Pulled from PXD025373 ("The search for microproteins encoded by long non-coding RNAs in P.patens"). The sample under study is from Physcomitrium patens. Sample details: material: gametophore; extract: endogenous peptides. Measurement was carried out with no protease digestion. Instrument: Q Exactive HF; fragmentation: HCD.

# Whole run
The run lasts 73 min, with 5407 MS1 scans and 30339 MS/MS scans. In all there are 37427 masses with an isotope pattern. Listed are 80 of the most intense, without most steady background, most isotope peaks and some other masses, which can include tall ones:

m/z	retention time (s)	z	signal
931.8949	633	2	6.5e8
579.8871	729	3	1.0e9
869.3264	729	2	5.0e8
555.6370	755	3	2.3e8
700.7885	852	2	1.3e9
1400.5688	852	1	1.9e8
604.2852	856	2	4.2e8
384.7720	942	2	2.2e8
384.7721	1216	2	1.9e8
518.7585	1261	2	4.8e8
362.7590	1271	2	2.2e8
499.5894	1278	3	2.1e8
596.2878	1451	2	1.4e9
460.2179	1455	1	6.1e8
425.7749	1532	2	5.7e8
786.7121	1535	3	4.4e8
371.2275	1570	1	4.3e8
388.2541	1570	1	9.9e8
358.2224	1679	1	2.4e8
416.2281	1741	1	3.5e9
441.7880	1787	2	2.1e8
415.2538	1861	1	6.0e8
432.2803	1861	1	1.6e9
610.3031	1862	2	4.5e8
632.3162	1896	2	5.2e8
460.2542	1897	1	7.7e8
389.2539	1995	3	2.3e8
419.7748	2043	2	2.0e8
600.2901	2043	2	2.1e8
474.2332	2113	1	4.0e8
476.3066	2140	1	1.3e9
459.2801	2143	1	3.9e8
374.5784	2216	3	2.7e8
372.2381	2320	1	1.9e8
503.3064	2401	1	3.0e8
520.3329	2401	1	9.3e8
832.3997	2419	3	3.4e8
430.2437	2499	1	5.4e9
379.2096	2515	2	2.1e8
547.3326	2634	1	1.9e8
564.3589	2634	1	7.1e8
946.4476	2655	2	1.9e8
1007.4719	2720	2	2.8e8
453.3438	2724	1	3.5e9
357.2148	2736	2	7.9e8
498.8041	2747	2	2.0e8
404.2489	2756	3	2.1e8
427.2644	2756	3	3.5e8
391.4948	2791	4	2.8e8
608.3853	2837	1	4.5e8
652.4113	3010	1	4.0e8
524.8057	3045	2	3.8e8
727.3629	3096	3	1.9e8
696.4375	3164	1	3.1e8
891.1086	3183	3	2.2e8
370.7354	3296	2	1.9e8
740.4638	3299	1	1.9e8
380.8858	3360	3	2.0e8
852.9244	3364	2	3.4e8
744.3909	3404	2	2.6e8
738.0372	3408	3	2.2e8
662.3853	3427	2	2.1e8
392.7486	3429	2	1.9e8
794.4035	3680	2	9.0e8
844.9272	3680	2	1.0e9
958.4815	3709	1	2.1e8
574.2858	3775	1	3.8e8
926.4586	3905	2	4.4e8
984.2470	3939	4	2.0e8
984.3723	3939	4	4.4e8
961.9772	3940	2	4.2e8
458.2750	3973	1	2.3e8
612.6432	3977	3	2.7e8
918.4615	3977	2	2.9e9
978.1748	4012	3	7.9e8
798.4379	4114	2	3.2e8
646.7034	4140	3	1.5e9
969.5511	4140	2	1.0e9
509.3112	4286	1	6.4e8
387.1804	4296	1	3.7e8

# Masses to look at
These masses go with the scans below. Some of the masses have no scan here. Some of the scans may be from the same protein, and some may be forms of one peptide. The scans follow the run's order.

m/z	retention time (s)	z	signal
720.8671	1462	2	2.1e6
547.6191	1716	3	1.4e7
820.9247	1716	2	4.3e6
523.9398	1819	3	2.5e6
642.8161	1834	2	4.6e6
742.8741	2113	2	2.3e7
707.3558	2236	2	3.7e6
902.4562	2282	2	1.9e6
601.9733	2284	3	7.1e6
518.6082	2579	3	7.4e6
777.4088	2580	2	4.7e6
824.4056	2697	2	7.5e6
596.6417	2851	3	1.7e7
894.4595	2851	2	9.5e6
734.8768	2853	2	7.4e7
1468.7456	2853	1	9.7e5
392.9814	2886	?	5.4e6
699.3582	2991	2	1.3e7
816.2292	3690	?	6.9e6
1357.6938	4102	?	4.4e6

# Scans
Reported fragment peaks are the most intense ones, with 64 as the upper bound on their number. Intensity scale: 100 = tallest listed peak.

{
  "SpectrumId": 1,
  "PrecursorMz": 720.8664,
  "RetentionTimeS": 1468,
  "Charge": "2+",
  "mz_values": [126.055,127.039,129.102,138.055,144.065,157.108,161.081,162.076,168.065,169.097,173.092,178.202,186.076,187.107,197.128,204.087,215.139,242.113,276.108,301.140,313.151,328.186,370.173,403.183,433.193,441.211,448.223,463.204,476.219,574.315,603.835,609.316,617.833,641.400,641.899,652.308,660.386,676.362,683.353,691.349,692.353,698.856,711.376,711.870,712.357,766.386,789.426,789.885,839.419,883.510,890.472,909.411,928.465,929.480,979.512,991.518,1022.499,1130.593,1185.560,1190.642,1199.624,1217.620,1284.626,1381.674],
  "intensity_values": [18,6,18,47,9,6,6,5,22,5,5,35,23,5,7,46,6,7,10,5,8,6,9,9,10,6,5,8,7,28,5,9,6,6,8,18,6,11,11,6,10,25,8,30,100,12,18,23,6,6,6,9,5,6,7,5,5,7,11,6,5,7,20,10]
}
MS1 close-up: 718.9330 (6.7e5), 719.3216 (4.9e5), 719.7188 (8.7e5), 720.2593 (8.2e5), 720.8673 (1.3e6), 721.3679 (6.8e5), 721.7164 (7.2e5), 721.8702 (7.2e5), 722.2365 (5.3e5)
Putative peptide: RVYLGAETTRSMG, 99%
Protein: Photosystem I iron-sulfur center (psaC, Q6YXQ2)
Peaks accounted for: 403.183 = internal AETT, 433.193 = y4-NH3, 574.315 = b10++, 609.316 = b11-NH3++, 617.833 = b11++, 652.308 = y6, 660.386 = b6, 683.353 = b12++, 711.870 = prec-H2O++, 712.357 = prec-NH3++, 789.426 = b7, 890.472 = b8, 909.411 = y9, 991.518 = b9, 1022.499 = y10, 1130.593 = b10-NH3, 1185.560 = y11, 1217.620 = b11-NH3, 1284.626 = y12

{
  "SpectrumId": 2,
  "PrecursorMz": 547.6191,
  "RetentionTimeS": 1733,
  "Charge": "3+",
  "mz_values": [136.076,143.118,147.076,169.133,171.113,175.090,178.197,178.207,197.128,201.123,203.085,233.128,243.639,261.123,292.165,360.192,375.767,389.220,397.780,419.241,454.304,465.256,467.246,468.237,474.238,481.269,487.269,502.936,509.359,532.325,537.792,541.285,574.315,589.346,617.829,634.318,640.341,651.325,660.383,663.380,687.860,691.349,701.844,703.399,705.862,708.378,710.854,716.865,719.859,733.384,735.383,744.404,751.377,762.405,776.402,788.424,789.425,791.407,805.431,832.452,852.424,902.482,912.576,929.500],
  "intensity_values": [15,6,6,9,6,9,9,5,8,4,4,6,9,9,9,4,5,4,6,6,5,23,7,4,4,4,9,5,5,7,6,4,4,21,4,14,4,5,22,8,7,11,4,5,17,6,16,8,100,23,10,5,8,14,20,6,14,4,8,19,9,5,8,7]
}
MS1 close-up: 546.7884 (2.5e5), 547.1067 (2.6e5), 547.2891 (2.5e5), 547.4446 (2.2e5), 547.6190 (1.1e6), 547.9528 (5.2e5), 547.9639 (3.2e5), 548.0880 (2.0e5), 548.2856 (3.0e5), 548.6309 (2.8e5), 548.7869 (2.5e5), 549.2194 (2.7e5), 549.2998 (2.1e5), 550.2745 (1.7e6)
Compared with scan 1, this peptide measures about 200.12 Da heavier. Recurring here: that scan's b6, b7, b10++ and b11++. Shifted by that mass: scan 1's y6 to 852.424 (y8 here).
Putative peptide: RVYLGAETTRSM[Oxidation]GLA, 99%
Protein: Photosystem I iron-sulfur center (psaC, Q6YXQ2)
Peaks accounted for: 136.076 = imm. Y, 143.118 = internal LG-CO, 171.113 = internal LG, 419.241 = b3, 532.325 = b4, 574.315 = b10++, 589.346 = b5, 617.829 = b11++, 660.383 = b6, 691.349 = b12++, 710.854 = b13-H2O++, 719.859 = b13++, 751.377 = y7, 776.402 = b14++, 788.424 = y8-CH4SO, 789.425 = b7, 852.424 = y8

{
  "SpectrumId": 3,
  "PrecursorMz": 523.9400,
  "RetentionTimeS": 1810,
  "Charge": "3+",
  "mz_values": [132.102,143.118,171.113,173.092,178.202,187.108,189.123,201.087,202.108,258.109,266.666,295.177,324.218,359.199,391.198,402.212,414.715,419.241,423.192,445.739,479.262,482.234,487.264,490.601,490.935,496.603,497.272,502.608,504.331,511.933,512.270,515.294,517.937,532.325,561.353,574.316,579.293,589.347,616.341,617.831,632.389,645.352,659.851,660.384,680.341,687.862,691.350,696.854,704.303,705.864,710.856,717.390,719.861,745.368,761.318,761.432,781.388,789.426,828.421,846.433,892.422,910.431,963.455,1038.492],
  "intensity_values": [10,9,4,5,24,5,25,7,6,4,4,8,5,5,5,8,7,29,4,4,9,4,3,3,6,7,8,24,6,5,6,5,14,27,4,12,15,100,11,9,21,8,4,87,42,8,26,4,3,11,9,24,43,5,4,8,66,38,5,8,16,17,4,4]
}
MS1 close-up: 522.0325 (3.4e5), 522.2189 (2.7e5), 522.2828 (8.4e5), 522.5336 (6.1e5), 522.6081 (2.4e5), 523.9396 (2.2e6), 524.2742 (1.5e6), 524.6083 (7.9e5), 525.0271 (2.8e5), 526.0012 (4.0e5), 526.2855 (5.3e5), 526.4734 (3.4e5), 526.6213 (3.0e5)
Relative to scan 2, the neutral mass is about 71.04 Da lighter. The peaks in common include scan 2's b4, b5, b6, b7, b10++, b11++, b12++ and b13++. Shifted by that mass: scan 2's y7 to 680.341 (y6 here), y8 to 781.388 (y7 here).
Putative peptide: RVYLGAETTRSM[Oxidation]GL, 99%
Protein: Photosystem I iron-sulfur center (psaC, Q6YXQ2)
Peaks accounted for: 132.102 = y1, 171.113 = y2-H2O, 173.092 = internal AE-CO, 189.123 = y2, 201.087 = internal AE, 258.109 = internal GAE, 266.666 = b4++, 295.177 = b5++, 359.199 = y7-CH4SO++, 391.198 = y7++, 402.212 = b3-NH3, 419.241 = b3, 423.192 = y4, 445.739 = b8++, 482.234 = y9-H2O++, 487.264 = b9-H2O++, 502.608 = prec-CH4SO+++, 504.331 = a4, 515.294 = b4-NH3, 517.937 = prec-H2O+++, 532.325 = b4, 561.353 = a5, 574.316 = b10++, 579.293 = y5, 589.347 = b5, 616.341 = y6-CH4SO, 617.831 = b11++, 632.389 = a6, 660.384 = b6, 680.341 = y6, 691.350 = b12++, 710.856 = b13-H2O++, 717.390 = y7-CH4SO, 719.861 = b13++, 761.432 = a7, 781.388 = y7, 789.426 = b7, 846.433 = y8-CH4SO, 892.422 = y8-H2O, 910.431 = y8, 963.455 = y9-H2O, 1038.492 = y10

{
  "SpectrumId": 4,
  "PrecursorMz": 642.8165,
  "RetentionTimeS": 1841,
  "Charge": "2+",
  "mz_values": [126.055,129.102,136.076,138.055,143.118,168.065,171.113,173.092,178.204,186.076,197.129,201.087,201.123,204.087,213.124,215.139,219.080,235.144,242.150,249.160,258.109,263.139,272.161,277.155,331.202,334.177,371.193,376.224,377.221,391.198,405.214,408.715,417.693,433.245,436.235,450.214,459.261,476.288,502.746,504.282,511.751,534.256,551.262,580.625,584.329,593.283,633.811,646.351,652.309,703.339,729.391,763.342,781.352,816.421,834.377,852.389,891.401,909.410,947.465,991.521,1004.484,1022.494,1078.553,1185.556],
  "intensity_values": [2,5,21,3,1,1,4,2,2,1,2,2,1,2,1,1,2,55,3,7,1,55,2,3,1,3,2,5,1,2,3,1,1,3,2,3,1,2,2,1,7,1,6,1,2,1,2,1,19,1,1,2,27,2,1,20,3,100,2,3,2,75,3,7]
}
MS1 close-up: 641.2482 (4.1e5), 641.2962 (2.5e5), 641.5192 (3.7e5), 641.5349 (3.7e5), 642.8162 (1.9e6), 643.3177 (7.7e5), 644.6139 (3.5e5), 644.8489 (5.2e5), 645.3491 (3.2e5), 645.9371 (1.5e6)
Relative to scan 1, the neutral mass is about 156.10 Da lighter. The peaks in common include that scan's y6, y9, y10 and y11. Moved by the same mass: that scan's b6 to 504.282 (b5 here).
Putative peptide: VYLGAETTRSMG, 99%
Protein: Photosystem I iron-sulfur center (psaC, Q6YXQ2)
Peaks accounted for: 136.076 = imm. Y, 143.118 = internal LG-CO, 171.113 = internal LG, 173.092 = internal AE-CO, 201.087 = internal AE, 219.080 = internal SM, 235.144 = a2, 242.150 = internal LGA, 249.160 = internal YL-CO, 258.109 = internal GAE, 263.139 = b2, 277.155 = internal YL, 334.177 = internal YLG, 371.193 = internal LGAE, 376.224 = b3, 405.214 = internal YLGA, 417.693 = y8-H2O++, 433.245 = b4, 450.214 = y4, 476.288 = a5, 502.746 = y10-H2O++, 504.282 = b5, 511.751 = y10++, 551.262 = y5, 593.283 = y11++, 633.811 = prec-H2O++, 652.309 = y6, 763.342 = y7-H2O, 781.352 = y7, 834.377 = y8-H2O, 852.389 = y8, 891.401 = y9-H2O, 909.410 = y9, 991.521 = b9, 1004.484 = y10-H2O, 1022.494 = y10, 1078.553 = b10, 1185.556 = y11

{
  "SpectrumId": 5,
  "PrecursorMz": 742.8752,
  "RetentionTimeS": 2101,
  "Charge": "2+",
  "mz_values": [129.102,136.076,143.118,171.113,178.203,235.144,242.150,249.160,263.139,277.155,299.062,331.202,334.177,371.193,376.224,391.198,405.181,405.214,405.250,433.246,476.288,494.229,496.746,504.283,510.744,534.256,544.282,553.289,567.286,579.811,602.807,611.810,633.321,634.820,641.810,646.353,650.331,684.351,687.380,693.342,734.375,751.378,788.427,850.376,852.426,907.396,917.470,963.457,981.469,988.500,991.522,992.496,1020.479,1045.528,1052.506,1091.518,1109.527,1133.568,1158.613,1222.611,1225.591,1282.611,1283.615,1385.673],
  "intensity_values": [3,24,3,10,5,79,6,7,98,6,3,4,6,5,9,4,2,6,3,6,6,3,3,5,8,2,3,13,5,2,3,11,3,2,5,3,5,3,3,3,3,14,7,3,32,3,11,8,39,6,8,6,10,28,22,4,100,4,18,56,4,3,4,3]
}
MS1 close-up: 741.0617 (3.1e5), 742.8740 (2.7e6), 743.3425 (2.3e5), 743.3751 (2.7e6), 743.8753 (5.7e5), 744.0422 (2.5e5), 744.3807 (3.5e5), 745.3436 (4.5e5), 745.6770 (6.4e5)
Compared with scan 2, this peptide measures about 156.10 Da lighter. The peaks in common include scan 2's y7 and y8. Shifted by that mass: that scan's b3 to 263.139 (b2 here), b4 to 376.224 (b3 here), b5 to 433.246 (b4 here), b6 to 504.283 (b5 here), b7 to 633.321 (b6 here).
Putative peptide: VYLGAETTRSM[Oxidation]GLA, 99%
Protein: Photosystem I iron-sulfur center (psaC, Q6YXQ2)
Peaks accounted for: 136.076 = imm. Y, 143.118 = internal LG-CO, 171.113 = internal LG, 235.144 = a2, 242.150 = y3-H2O, 249.160 = internal YL-CO, 263.139 = b2, 277.155 = internal YL, 334.177 = internal YLG, 371.193 = internal LGAE, 376.224 = b3, 405.181 = internal SM[Oxidation]GL, 405.214 = internal YLGA, 405.250 = a4, 433.246 = b4, 476.288 = a5, 494.229 = y5, 504.283 = b5, 579.811 = y12-CH4SO++, 602.807 = y12-H2O++, 611.810 = y12++, 633.321 = b6, 641.810 = b12++, 650.331 = y6, 687.380 = y7-CH4SO, 693.342 = y13++, 734.375 = b7, 751.378 = y7, 788.427 = y8-CH4SO, 852.426 = y8, 917.470 = y9-CH4SO, 963.457 = y9-H2O, 981.469 = y9, 991.522 = b9, 1045.528 = y11-CH4SO, 1052.506 = y10, 1091.518 = y11-H2O, 1109.527 = y11, 1158.613 = y12-CH4SO, 1222.611 = y12, 1225.591 = b11, 1282.611 = b12, 1283.615 = b12 isotope, 1385.673 = y13

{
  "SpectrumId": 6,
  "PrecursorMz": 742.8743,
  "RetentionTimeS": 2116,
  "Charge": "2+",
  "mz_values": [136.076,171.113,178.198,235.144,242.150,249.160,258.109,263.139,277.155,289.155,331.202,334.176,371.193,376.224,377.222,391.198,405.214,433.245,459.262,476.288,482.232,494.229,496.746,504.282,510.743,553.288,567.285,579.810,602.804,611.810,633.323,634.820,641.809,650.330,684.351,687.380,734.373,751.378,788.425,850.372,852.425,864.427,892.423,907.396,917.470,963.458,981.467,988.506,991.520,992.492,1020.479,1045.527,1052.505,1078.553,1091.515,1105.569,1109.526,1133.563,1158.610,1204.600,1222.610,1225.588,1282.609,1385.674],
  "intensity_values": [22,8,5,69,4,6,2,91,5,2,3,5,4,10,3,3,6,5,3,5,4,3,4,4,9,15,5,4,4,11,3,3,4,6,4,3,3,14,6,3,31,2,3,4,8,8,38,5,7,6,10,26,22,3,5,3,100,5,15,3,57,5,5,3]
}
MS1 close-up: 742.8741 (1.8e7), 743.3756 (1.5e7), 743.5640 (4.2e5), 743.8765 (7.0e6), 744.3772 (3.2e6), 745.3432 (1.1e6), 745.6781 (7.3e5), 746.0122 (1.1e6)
Same precursor as scan 5 and at about the same time. Shared peaks include that scan's y7, y8, y9, y10, y11, y12, y12++ and y13.
Putative peptide: VYLGAETTRSM[Oxidation]GLA, 99%
Protein: Photosystem I iron-sulfur center (psaC, Q6YXQ2)
Peaks accounted for: 136.076 = imm. Y, 171.113 = internal LG, 235.144 = a2, 242.150 = y3-H2O, 249.160 = internal YL-CO, 258.109 = internal GAE, 263.139 = b2, 277.155 = internal YL, 334.176 = internal YLG, 371.193 = internal LGAE, 376.224 = b3, 405.214 = internal YLGA, 433.245 = b4, 476.288 = a5, 482.232 = y9-H2O++, 494.229 = y5, 504.282 = b5, 579.810 = y12-CH4SO++, 602.804 = y12-H2O++, 611.810 = y12++, 633.323 = b6, 641.809 = b12++, 650.330 = y6, 687.380 = y7-CH4SO, 734.373 = b7, 751.378 = y7, 788.425 = y8-CH4SO, 852.425 = y8, 917.470 = y9-CH4SO, 963.458 = y9-H2O, 981.467 = y9, 988.506 = y10-CH4SO, 991.520 = b9, 1045.527 = y11-CH4SO, 1052.505 = y10, 1078.553 = b10, 1091.515 = y11-H2O, 1109.526 = y11, 1158.610 = y12-CH4SO, 1204.600 = y12-H2O, 1222.610 = y12, 1225.588 = b11, 1282.609 = b12, 1385.674 = y13

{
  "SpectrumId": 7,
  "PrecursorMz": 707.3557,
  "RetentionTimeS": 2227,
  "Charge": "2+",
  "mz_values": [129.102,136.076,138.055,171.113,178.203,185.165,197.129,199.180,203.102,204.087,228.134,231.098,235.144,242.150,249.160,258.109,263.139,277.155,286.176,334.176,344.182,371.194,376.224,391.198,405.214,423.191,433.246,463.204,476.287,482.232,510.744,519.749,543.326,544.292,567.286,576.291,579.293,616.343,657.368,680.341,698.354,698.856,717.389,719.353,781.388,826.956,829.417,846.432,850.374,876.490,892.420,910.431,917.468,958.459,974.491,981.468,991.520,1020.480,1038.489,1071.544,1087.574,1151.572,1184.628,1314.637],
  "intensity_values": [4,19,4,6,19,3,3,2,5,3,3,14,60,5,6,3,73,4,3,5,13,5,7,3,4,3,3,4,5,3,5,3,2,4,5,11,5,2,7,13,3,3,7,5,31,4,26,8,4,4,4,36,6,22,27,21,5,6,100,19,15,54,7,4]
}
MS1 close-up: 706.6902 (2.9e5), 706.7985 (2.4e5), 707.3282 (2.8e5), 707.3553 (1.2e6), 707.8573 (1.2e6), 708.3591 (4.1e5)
Relative to scan 6, the neutral mass is about 71.04 Da lighter. The peaks in common include scan 6's b2, b3, b4 and b9. Shifted by that mass: that scan's y5 to 423.191 (y4 here), y6 to 579.293 (y5 here), y7 to 680.341 (y6 here), y8 to 781.388 (y7 here), y9 to 910.431 (y8 here).
Putative peptide: VYLGAETTRSM[Oxidation]GL, 99%
Protein: Photosystem I iron-sulfur center (psaC, Q6YXQ2)
Peaks accounted for: 136.076 = imm. Y, 171.113 = y2-H2O, 203.102 = internal TT, 231.098 = internal ET, 235.144 = a2, 242.150 = internal LGA, 249.160 = internal YL-CO, 258.109 = internal GAE, 263.139 = b2, 277.155 = internal YL, 334.176 = internal YLG, 371.194 = internal LGAE, 376.224 = b3, 391.198 = y7++, 405.214 = internal YLGA, 423.191 = y4, 433.246 = b4, 482.232 = y9-H2O++, 510.744 = y10-H2O++, 519.749 = y10++, 544.292 = y11-CH4SO++, 567.286 = y11-H2O++, 576.291 = y11++, 579.293 = y5, 616.343 = y6-CH4SO, 680.341 = y6, 698.354 = prec-H2O++, 698.856 = prec-H2O++ isotope, 717.389 = y7-CH4SO, 781.388 = y7, 846.432 = y8-CH4SO, 892.420 = y8-H2O, 910.431 = y8, 917.468 = y9-CH4SO, 974.491 = b9-NH3, 981.468 = y9, 991.520 = b9, 1020.480 = y10-H2O, 1038.489 = y10, 1087.574 = y11-CH4SO, 1151.572 = y11, 1314.637 = y12

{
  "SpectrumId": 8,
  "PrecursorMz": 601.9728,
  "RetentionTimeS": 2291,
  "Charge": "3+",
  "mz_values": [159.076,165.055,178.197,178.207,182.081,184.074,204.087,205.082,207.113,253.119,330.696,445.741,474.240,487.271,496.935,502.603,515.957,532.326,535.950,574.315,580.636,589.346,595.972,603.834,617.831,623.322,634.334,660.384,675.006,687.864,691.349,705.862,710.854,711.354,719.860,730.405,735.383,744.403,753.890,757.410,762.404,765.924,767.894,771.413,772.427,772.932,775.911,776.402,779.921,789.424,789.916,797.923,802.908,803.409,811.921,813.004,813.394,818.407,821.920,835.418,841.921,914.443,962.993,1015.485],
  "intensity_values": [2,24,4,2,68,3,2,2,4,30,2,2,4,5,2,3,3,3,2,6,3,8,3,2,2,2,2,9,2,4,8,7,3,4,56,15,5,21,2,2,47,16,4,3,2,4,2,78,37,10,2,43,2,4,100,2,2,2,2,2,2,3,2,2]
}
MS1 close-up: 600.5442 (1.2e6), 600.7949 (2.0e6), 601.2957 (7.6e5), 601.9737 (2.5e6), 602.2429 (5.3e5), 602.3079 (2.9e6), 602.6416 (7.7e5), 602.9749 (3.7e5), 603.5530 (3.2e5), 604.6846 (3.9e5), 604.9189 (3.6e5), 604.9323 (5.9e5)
Compared with scan 2, this peptide measures about 163.06 Da heavier. Shared peaks include scan 2's b5, b6, b7, b10++, b11++, b12++, b13++ and b14++. Moved by the same mass: scan 2's y7 to 914.443 (y8 here), y8 to 1015.485 (y9 here).
Putative peptide: RVYLGAETTRSM[Oxidation]GLAY, 99%
Protein: Photosystem I iron-sulfur center (psaC, Q6YXQ2)
Peaks accounted for: 182.081 = y1, 253.119 = y2, 330.696 = b6++, 445.741 = b8++, 532.326 = b4, 574.315 = b10++, 589.346 = b5, 595.972 = prec-H2O+++, 617.831 = b11++, 660.384 = b6, 691.349 = b12++, 710.854 = b13-H2O++, 711.354 = b13-H2O++ isotope, 719.860 = b13++, 767.894 = b14-NH3++, 771.413 = b7-H2O, 776.402 = b14++, 789.424 = b7, 802.908 = b15-H2O++, 803.409 = b15-NH3++, 811.921 = b15++, 813.394 = y7, 914.443 = y8, 1015.485 = y9

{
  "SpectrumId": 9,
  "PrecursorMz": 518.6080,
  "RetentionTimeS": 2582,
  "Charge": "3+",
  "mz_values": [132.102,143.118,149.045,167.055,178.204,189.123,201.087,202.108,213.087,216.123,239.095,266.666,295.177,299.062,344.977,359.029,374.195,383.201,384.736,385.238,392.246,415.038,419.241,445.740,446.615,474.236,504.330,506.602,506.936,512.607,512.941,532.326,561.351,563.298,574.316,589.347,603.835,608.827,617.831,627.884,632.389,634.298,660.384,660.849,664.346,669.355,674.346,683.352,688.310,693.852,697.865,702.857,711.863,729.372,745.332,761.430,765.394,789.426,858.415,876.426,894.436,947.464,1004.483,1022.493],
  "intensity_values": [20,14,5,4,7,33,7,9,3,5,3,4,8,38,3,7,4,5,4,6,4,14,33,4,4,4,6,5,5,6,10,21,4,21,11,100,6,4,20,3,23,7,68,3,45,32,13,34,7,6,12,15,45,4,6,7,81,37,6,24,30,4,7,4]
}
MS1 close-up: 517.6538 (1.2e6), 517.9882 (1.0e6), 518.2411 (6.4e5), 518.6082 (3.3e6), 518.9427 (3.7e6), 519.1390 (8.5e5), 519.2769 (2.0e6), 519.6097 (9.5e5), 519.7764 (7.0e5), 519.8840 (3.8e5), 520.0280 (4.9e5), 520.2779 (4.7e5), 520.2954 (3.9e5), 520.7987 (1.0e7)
Relative to scan 3, this peptide measures about 16.00 Da lighter. Shared peaks include scan 3's b5++, b6, b7, b8++, b10++, b11++, y1 and y2. Shifted by that mass, divided by the ion's charge: that scan's b12++ to 683.352, b13++ to 711.863, y5 to 563.298, y6 to 664.346, y7 to 765.394.
Putative peptide: RVYLGAETTRSMGL, 99%
Protein: Photosystem I iron-sulfur center (psaC, Q6YXQ2)
Peaks accounted for: 132.102 = y1, 189.123 = y2, 201.087 = internal AE, 266.666 = b4++, 295.177 = b5++, 374.195 = y7-H2O++, 383.201 = y7++, 419.241 = b3, 445.740 = b8++, 474.236 = y9-H2O++, 504.330 = a4, 512.607 = prec-H2O+++, 512.941 = prec-H2O+++ isotope, 532.326 = b4, 561.351 = a5, 563.298 = y5, 574.316 = b10++, 589.347 = b5, 608.827 = b11-H2O++, 617.831 = b11++, 632.389 = a6, 660.384 = b6, 664.346 = y6, 674.346 = b12-H2O++, 683.352 = b12++, 702.857 = b13-H2O++, 711.863 = b13++, 761.430 = a7, 765.394 = y7, 789.426 = b7, 876.426 = y8-H2O, 894.436 = y8, 947.464 = y9-H2O, 1004.483 = y10-H2O, 1022.493 = y10

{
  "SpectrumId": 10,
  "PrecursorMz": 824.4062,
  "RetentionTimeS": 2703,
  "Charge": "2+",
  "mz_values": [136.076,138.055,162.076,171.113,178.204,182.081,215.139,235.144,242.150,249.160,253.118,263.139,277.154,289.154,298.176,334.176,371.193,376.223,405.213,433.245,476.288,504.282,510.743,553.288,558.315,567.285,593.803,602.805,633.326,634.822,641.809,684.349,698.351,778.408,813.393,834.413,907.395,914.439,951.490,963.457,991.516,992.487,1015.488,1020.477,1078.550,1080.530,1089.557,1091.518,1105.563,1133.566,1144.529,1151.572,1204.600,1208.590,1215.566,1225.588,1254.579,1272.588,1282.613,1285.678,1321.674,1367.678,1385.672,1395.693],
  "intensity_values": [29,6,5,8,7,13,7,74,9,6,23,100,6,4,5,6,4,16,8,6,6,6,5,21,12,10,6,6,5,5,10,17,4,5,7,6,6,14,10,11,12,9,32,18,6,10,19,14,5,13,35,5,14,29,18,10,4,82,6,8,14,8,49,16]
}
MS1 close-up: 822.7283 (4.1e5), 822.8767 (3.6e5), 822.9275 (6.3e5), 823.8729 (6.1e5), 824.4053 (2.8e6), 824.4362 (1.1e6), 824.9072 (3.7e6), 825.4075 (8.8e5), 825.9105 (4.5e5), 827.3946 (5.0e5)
Relative to scan 8, the neutral mass is about 156.10 Da lighter. Shared peaks include that scan's y1, y2, y7, y8 and y9. Shifted by that mass, divided by the ion's charge: scan 8's b4 to 376.223 (b3 here), b5 to 433.245 (b4 here), b6 to 504.282 (b5 here), b7 to 633.326 (b6 here), b13++ to 641.809 (b12++ here).
Putative peptide: VYLGAETTRSM[Oxidation]GLAY, 99%
Protein: Photosystem I iron-sulfur center (psaC, Q6YXQ2)
Peaks accounted for: 136.076 = imm. Y, 171.113 = internal LG, 182.081 = y1, 235.144 = a2, 242.150 = internal LGA, 249.160 = internal YL-CO, 253.118 = y2, 263.139 = b2, 277.154 = internal YL, 334.176 = internal YLG, 371.193 = internal LGAE, 376.223 = b3, 405.213 = y4-H2O, 433.245 = b4, 476.288 = a5, 504.282 = b5, 633.326 = b6, 641.809 = b12++, 698.351 = b13++, 813.393 = y7, 914.439 = y8, 951.490 = y9-CH4SO, 991.516 = b9, 1015.488 = y9, 1078.550 = b10, 1080.530 = y10-CH4SO, 1144.529 = y10, 1151.572 = y11-CH4SO, 1208.590 = y12-CH4SO, 1215.566 = y11, 1225.588 = b11, 1254.579 = y12-H2O, 1272.588 = y12, 1282.613 = b12, 1321.674 = y13-CH4SO, 1385.672 = y13, 1395.693 = b13

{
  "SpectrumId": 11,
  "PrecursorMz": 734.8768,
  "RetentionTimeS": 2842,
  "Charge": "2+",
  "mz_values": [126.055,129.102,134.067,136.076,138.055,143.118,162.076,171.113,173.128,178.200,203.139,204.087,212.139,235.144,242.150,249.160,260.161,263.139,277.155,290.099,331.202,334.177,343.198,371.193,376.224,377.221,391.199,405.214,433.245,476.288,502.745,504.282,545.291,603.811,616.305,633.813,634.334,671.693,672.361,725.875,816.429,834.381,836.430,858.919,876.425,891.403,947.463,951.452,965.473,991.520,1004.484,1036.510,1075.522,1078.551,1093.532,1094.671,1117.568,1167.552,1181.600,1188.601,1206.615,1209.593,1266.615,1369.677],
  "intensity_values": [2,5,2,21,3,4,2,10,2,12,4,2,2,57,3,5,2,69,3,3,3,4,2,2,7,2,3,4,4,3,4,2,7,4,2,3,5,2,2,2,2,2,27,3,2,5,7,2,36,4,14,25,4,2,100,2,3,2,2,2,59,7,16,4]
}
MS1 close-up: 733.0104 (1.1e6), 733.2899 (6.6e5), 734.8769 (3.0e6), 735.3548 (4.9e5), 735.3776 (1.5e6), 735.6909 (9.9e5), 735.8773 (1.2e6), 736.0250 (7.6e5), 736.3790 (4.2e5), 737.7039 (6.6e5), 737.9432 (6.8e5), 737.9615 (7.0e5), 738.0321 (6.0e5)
Relative to scan 6, the neutral mass is about 15.99 Da lighter. Recurring here: scan 6's b2, b3, b4, b5, b9 and b10. Moved by the same mass, divided by the ion's charge: scan 6's b11 to 1209.593, b12 to 1266.615, b12++ to 633.813, y6 to 634.334, y8 to 836.430.
Putative peptide: VYLGAETTRSMGLA, 99%
Protein: Photosystem I iron-sulfur center (psaC, Q6YXQ2)
Peaks accounted for: 136.076 = imm. Y, 143.118 = internal LG-CO, 171.113 = internal LG, 203.139 = y2, 235.144 = a2, 242.150 = y3-H2O, 249.160 = internal YL-CO, 260.161 = y3, 263.139 = b2, 277.155 = internal YL, 334.177 = internal YLG, 371.193 = internal LGAE, 376.224 = b3, 391.199 = y4, 405.214 = internal YLGA, 433.245 = b4, 476.288 = a5, 504.282 = b5, 603.811 = y12++, 633.813 = b12++, 634.334 = y6, 725.875 = prec-H2O++, 836.430 = y8, 947.463 = y9-H2O, 965.473 = y9, 991.520 = b9, 1036.510 = y10, 1075.522 = y11-H2O, 1078.551 = b10, 1093.532 = y11, 1181.600 = a11, 1188.601 = y12-H2O, 1206.615 = y12, 1209.593 = b11, 1266.615 = b12, 1369.677 = y13

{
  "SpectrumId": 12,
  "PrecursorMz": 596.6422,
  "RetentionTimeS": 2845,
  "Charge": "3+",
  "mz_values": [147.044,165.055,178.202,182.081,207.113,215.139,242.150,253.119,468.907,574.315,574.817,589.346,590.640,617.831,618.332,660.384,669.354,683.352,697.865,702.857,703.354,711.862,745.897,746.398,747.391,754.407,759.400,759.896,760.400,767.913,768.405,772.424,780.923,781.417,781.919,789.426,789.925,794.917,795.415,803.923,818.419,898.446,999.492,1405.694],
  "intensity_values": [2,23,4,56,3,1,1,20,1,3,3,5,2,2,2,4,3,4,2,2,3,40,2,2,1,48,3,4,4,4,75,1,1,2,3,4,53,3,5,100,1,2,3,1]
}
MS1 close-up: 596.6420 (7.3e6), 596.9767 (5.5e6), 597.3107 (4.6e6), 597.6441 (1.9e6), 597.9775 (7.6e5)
Relative to scan 8, the neutral mass is about 15.99 Da lighter. Recurring here: that scan's b5, b6, b7, b10++, b11++, y1 and y2. Moved by the same mass, divided by the ion's charge: scan 8's b12++ to 683.352, b13++ to 711.862, b14++ to 768.405, b15++ to 803.923, y8 to 898.446.
Putative peptide: RVYLGAETTRSMGLAY, 99%
Protein: Photosystem I iron-sulfur center (psaC, Q6YXQ2)
Peaks accounted for: 182.081 = y1, 242.150 = internal LGA, 253.119 = y2, 574.315 = b10++, 574.817 = b10++ isotope, 589.346 = b5, 590.640 = prec-H2O+++, 617.831 = b11++, 618.332 = b11++ isotope, 660.384 = b6, 683.352 = b12++, 702.857 = b13-H2O++, 703.354 = b13-NH3++, 711.862 = b13++, 759.400 = b14-H2O++, 759.896 = b14-NH3++, 760.400 = b14-NH3++ isotope, 768.405 = b14++, 789.426 = b7, 794.917 = b15-H2O++, 795.415 = b15-NH3++, 803.923 = b15++, 898.446 = y8, 999.492 = y9, 1405.694 = b13-NH3

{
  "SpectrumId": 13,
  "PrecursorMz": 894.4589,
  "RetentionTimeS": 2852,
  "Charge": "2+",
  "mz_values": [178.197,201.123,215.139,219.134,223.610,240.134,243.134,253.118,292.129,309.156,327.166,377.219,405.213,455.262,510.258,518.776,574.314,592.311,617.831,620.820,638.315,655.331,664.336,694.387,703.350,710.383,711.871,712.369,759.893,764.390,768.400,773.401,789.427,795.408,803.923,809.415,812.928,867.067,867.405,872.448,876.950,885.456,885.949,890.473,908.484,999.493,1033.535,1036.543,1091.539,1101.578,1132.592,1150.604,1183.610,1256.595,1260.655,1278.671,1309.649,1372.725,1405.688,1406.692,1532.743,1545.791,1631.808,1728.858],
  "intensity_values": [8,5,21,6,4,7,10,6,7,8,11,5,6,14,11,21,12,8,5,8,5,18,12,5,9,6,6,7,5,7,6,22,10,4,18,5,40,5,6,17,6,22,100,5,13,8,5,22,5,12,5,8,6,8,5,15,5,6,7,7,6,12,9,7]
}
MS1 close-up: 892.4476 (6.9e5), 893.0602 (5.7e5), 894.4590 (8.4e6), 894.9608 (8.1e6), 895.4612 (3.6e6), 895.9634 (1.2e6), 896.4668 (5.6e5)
Same neutral mass as scan 12, at another charge and at about the same time. The peaks in common include scan 12's b7, b10++, b11++, b14++, b15++, y2 and y9.
Putative peptide: RVYLGAETTRSMGLAY, 99%
Protein: Photosystem I iron-sulfur center (psaC, Q6YXQ2)
Peaks accounted for: 253.118 = y2, 405.213 = y4-H2O, 574.314 = b10++, 617.831 = b11++, 703.350 = b13-NH3++, 759.893 = b14-NH3++, 768.400 = b14++, 789.427 = b7, 795.408 = b15-NH3++, 803.923 = b15++, 885.456 = prec-H2O++, 885.949 = prec-NH3++, 890.473 = b8, 999.493 = y9, 1256.595 = y12, 1405.688 = b13-NH3, 1406.692 = b13-NH3 isotope, 1532.743 = y14, 1631.808 = y15
Looks chimeric with: EIPTQKPAADVQFGSLS (2+, m/z 894.46): 219.134 = y2, 243.134 = b2, 510.258 = y5, 638.315 = y6, 1091.539 = y11, 1150.604 = b11, 1278.671 = b12, 1545.791 = y15

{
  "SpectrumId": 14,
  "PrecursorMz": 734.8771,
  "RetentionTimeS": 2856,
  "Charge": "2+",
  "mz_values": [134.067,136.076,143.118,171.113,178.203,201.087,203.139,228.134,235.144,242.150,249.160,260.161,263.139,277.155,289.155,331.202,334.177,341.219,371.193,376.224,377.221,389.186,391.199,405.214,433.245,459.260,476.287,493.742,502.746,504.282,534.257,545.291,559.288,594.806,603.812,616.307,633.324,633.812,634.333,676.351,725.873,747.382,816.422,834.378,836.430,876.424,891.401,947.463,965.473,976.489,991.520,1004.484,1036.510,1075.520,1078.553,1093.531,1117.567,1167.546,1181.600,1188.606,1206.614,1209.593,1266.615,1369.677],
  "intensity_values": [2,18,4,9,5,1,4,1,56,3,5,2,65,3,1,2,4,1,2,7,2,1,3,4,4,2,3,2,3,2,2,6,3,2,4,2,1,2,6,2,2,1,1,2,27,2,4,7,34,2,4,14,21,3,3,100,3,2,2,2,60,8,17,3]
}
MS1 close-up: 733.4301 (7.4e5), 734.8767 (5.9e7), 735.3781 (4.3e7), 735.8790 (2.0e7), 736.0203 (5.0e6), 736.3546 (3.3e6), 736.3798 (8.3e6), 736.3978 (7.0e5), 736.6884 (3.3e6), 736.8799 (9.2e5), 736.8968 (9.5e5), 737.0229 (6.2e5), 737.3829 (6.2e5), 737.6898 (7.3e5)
The same precursor as scan 11 and at about the same time. Recurring here: that scan's y6, y8, y9, y10, y11, y12, y12++ and y13.
Putative peptide: VYLGAETTRSMGLA, 99%
Protein: Photosystem I iron-sulfur center (psaC, Q6YXQ2)
Peaks accounted for: 136.076 = imm. Y, 143.118 = internal LG-CO, 171.113 = internal LG, 201.087 = internal AE, 203.139 = y2, 235.144 = a2, 242.150 = y3-H2O, 249.160 = internal YL-CO, 260.161 = y3, 263.139 = b2, 277.155 = internal YL, 334.177 = internal YLG, 371.193 = internal LGAE, 376.224 = b3, 389.186 = internal SMGL, 391.199 = y4, 405.214 = internal YLGA, 433.245 = b4, 476.287 = a5, 504.282 = b5, 594.806 = y12-H2O++, 603.812 = y12++, 633.324 = b6, 633.812 = b12++, 634.333 = y6, 725.873 = prec-H2O++, 836.430 = y8, 947.463 = y9-H2O, 965.473 = y9, 991.520 = b9, 1036.510 = y10, 1075.520 = y11-H2O, 1078.553 = b10, 1093.531 = y11, 1181.600 = a11, 1188.606 = y12-H2O, 1206.614 = y12, 1209.593 = b11, 1266.615 = b12, 1369.677 = y13

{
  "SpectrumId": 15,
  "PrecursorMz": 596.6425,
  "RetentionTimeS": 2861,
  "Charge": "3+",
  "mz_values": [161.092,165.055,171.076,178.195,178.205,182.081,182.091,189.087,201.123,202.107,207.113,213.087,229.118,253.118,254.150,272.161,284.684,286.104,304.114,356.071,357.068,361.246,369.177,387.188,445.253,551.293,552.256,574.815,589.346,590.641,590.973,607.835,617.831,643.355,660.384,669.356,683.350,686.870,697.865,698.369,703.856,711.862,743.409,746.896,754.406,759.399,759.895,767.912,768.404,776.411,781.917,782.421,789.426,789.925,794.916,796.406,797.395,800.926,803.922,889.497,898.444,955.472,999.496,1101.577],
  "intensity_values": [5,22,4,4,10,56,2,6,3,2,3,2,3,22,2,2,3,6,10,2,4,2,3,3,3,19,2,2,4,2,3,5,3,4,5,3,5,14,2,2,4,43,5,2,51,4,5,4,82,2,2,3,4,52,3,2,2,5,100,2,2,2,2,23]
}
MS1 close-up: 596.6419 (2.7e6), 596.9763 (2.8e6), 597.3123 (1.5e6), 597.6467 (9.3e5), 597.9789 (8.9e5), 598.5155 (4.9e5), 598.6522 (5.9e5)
The same precursor as scan 12 and at about the same time. Shared peaks include that scan's b12++, b13++, b14++, b15++, y1, y2, y8 and y9.
Putative peptide: RVYLGAETTRSMGLAY, 99%
Protein: Photosystem I iron-sulfur center (psaC, Q6YXQ2)
Peaks accounted for: 182.081 = y1, 253.118 = y2, 589.346 = b5, 590.641 = prec-H2O+++, 590.973 = prec-H2O+++ isotope, 617.831 = b11++, 643.355 = b6-NH3, 660.384 = b6, 683.350 = b12++, 711.862 = b13++, 759.399 = b14-H2O++, 759.895 = b14-NH3++, 768.404 = b14++, 789.426 = b7, 794.916 = b15-H2O++, 797.395 = y7, 803.922 = b15++, 898.444 = y8, 999.496 = y9

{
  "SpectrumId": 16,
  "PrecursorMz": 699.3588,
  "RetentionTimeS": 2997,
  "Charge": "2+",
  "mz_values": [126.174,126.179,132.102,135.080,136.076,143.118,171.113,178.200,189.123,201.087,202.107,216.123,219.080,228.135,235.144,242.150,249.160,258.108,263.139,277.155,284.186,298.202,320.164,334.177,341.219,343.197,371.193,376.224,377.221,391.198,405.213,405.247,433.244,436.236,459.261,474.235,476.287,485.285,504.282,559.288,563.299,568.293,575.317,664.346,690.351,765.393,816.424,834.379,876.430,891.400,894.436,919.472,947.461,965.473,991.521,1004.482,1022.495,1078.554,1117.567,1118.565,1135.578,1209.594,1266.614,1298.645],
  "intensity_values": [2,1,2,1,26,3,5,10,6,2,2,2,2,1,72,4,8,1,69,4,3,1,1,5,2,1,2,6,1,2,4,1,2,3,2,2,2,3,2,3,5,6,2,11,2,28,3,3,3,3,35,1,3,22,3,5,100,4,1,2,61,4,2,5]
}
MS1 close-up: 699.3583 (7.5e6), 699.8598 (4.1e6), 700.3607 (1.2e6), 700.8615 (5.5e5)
Compared with scan 7, the neutral mass is about 15.99 Da lighter. The peaks in common include scan 7's b2, b3, b4 and b9. Shifted by that mass: scan 7's y5 to 563.299, y6 to 664.346, y7 to 765.393, y8 to 894.436, y9 to 965.473.
Putative peptide: VYLGAETTRSMGL, 99%
Protein: Photosystem I iron-sulfur center (psaC, Q6YXQ2)
Peaks accounted for: 132.102 = y1, 136.076 = imm. Y, 171.113 = y2-H2O, 189.123 = y2, 201.087 = internal AE, 219.080 = internal SM, 235.144 = a2, 242.150 = internal LGA, 249.160 = internal YL-CO, 258.108 = internal GAE, 263.139 = b2, 277.155 = internal YL, 320.164 = y3, 334.177 = internal YLG, 371.193 = internal LGAE, 376.224 = b3, 405.213 = internal YLGA, 405.247 = a4, 433.244 = b4, 474.235 = y9-H2O++, 476.287 = a5, 504.282 = b5, 559.288 = y11-H2O++, 563.299 = y5, 568.293 = y11++, 664.346 = y6, 690.351 = prec-H2O++, 765.393 = y7, 876.430 = y8-H2O, 894.436 = y8, 947.461 = y9-H2O, 965.473 = y9, 991.521 = b9, 1004.482 = y10-H2O, 1022.495 = y10, 1078.554 = b10, 1117.567 = y11-H2O, 1118.565 = y11-H2O isotope, 1135.578 = y11, 1209.594 = b11, 1266.614 = b12, 1298.645 = y12

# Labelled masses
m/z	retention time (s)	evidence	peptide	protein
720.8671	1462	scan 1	RVYLGAETTRSMG	psaC
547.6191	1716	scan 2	RVYLGAETTRSM[Oxidation]GLA	psaC
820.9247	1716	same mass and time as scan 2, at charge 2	RVYLGAETTRSM[Oxidation]GLA	psaC
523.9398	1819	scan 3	RVYLGAETTRSM[Oxidation]GL	psaC
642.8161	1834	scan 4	VYLGAETTRSMG	psaC
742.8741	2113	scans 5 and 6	VYLGAETTRSM[Oxidation]GLA	psaC
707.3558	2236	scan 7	VYLGAETTRSM[Oxidation]GL	psaC
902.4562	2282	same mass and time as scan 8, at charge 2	RVYLGAETTRSM[Oxidation]GLAY	psaC
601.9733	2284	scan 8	RVYLGAETTRSM[Oxidation]GLAY	psaC
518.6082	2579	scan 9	RVYLGAETTRSMGL	psaC
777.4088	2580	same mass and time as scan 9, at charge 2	RVYLGAETTRSMGL	psaC
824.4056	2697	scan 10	VYLGAETTRSM[Oxidation]GLAY	psaC
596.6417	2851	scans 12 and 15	RVYLGAETTRSMGLAY	psaC
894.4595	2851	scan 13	RVYLGAETTRSMGLAY	psaC
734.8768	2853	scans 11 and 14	VYLGAETTRSMGLA	psaC
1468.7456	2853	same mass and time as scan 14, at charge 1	VYLGAETTRSMGLA	psaC
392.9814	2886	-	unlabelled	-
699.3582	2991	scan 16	VYLGAETTRSMGL	psaC
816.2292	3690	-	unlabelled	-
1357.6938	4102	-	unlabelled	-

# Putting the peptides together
- Scans 1, 2, 3, 4, 5, 6, 7, 8, 9, 10, 11, 12, 13, 14, 15 and 16: 8 peptides of Photosystem I iron-sulfur center (psaC, Q6YXQ2). These scans cover residues 66-81 of its 81 residues.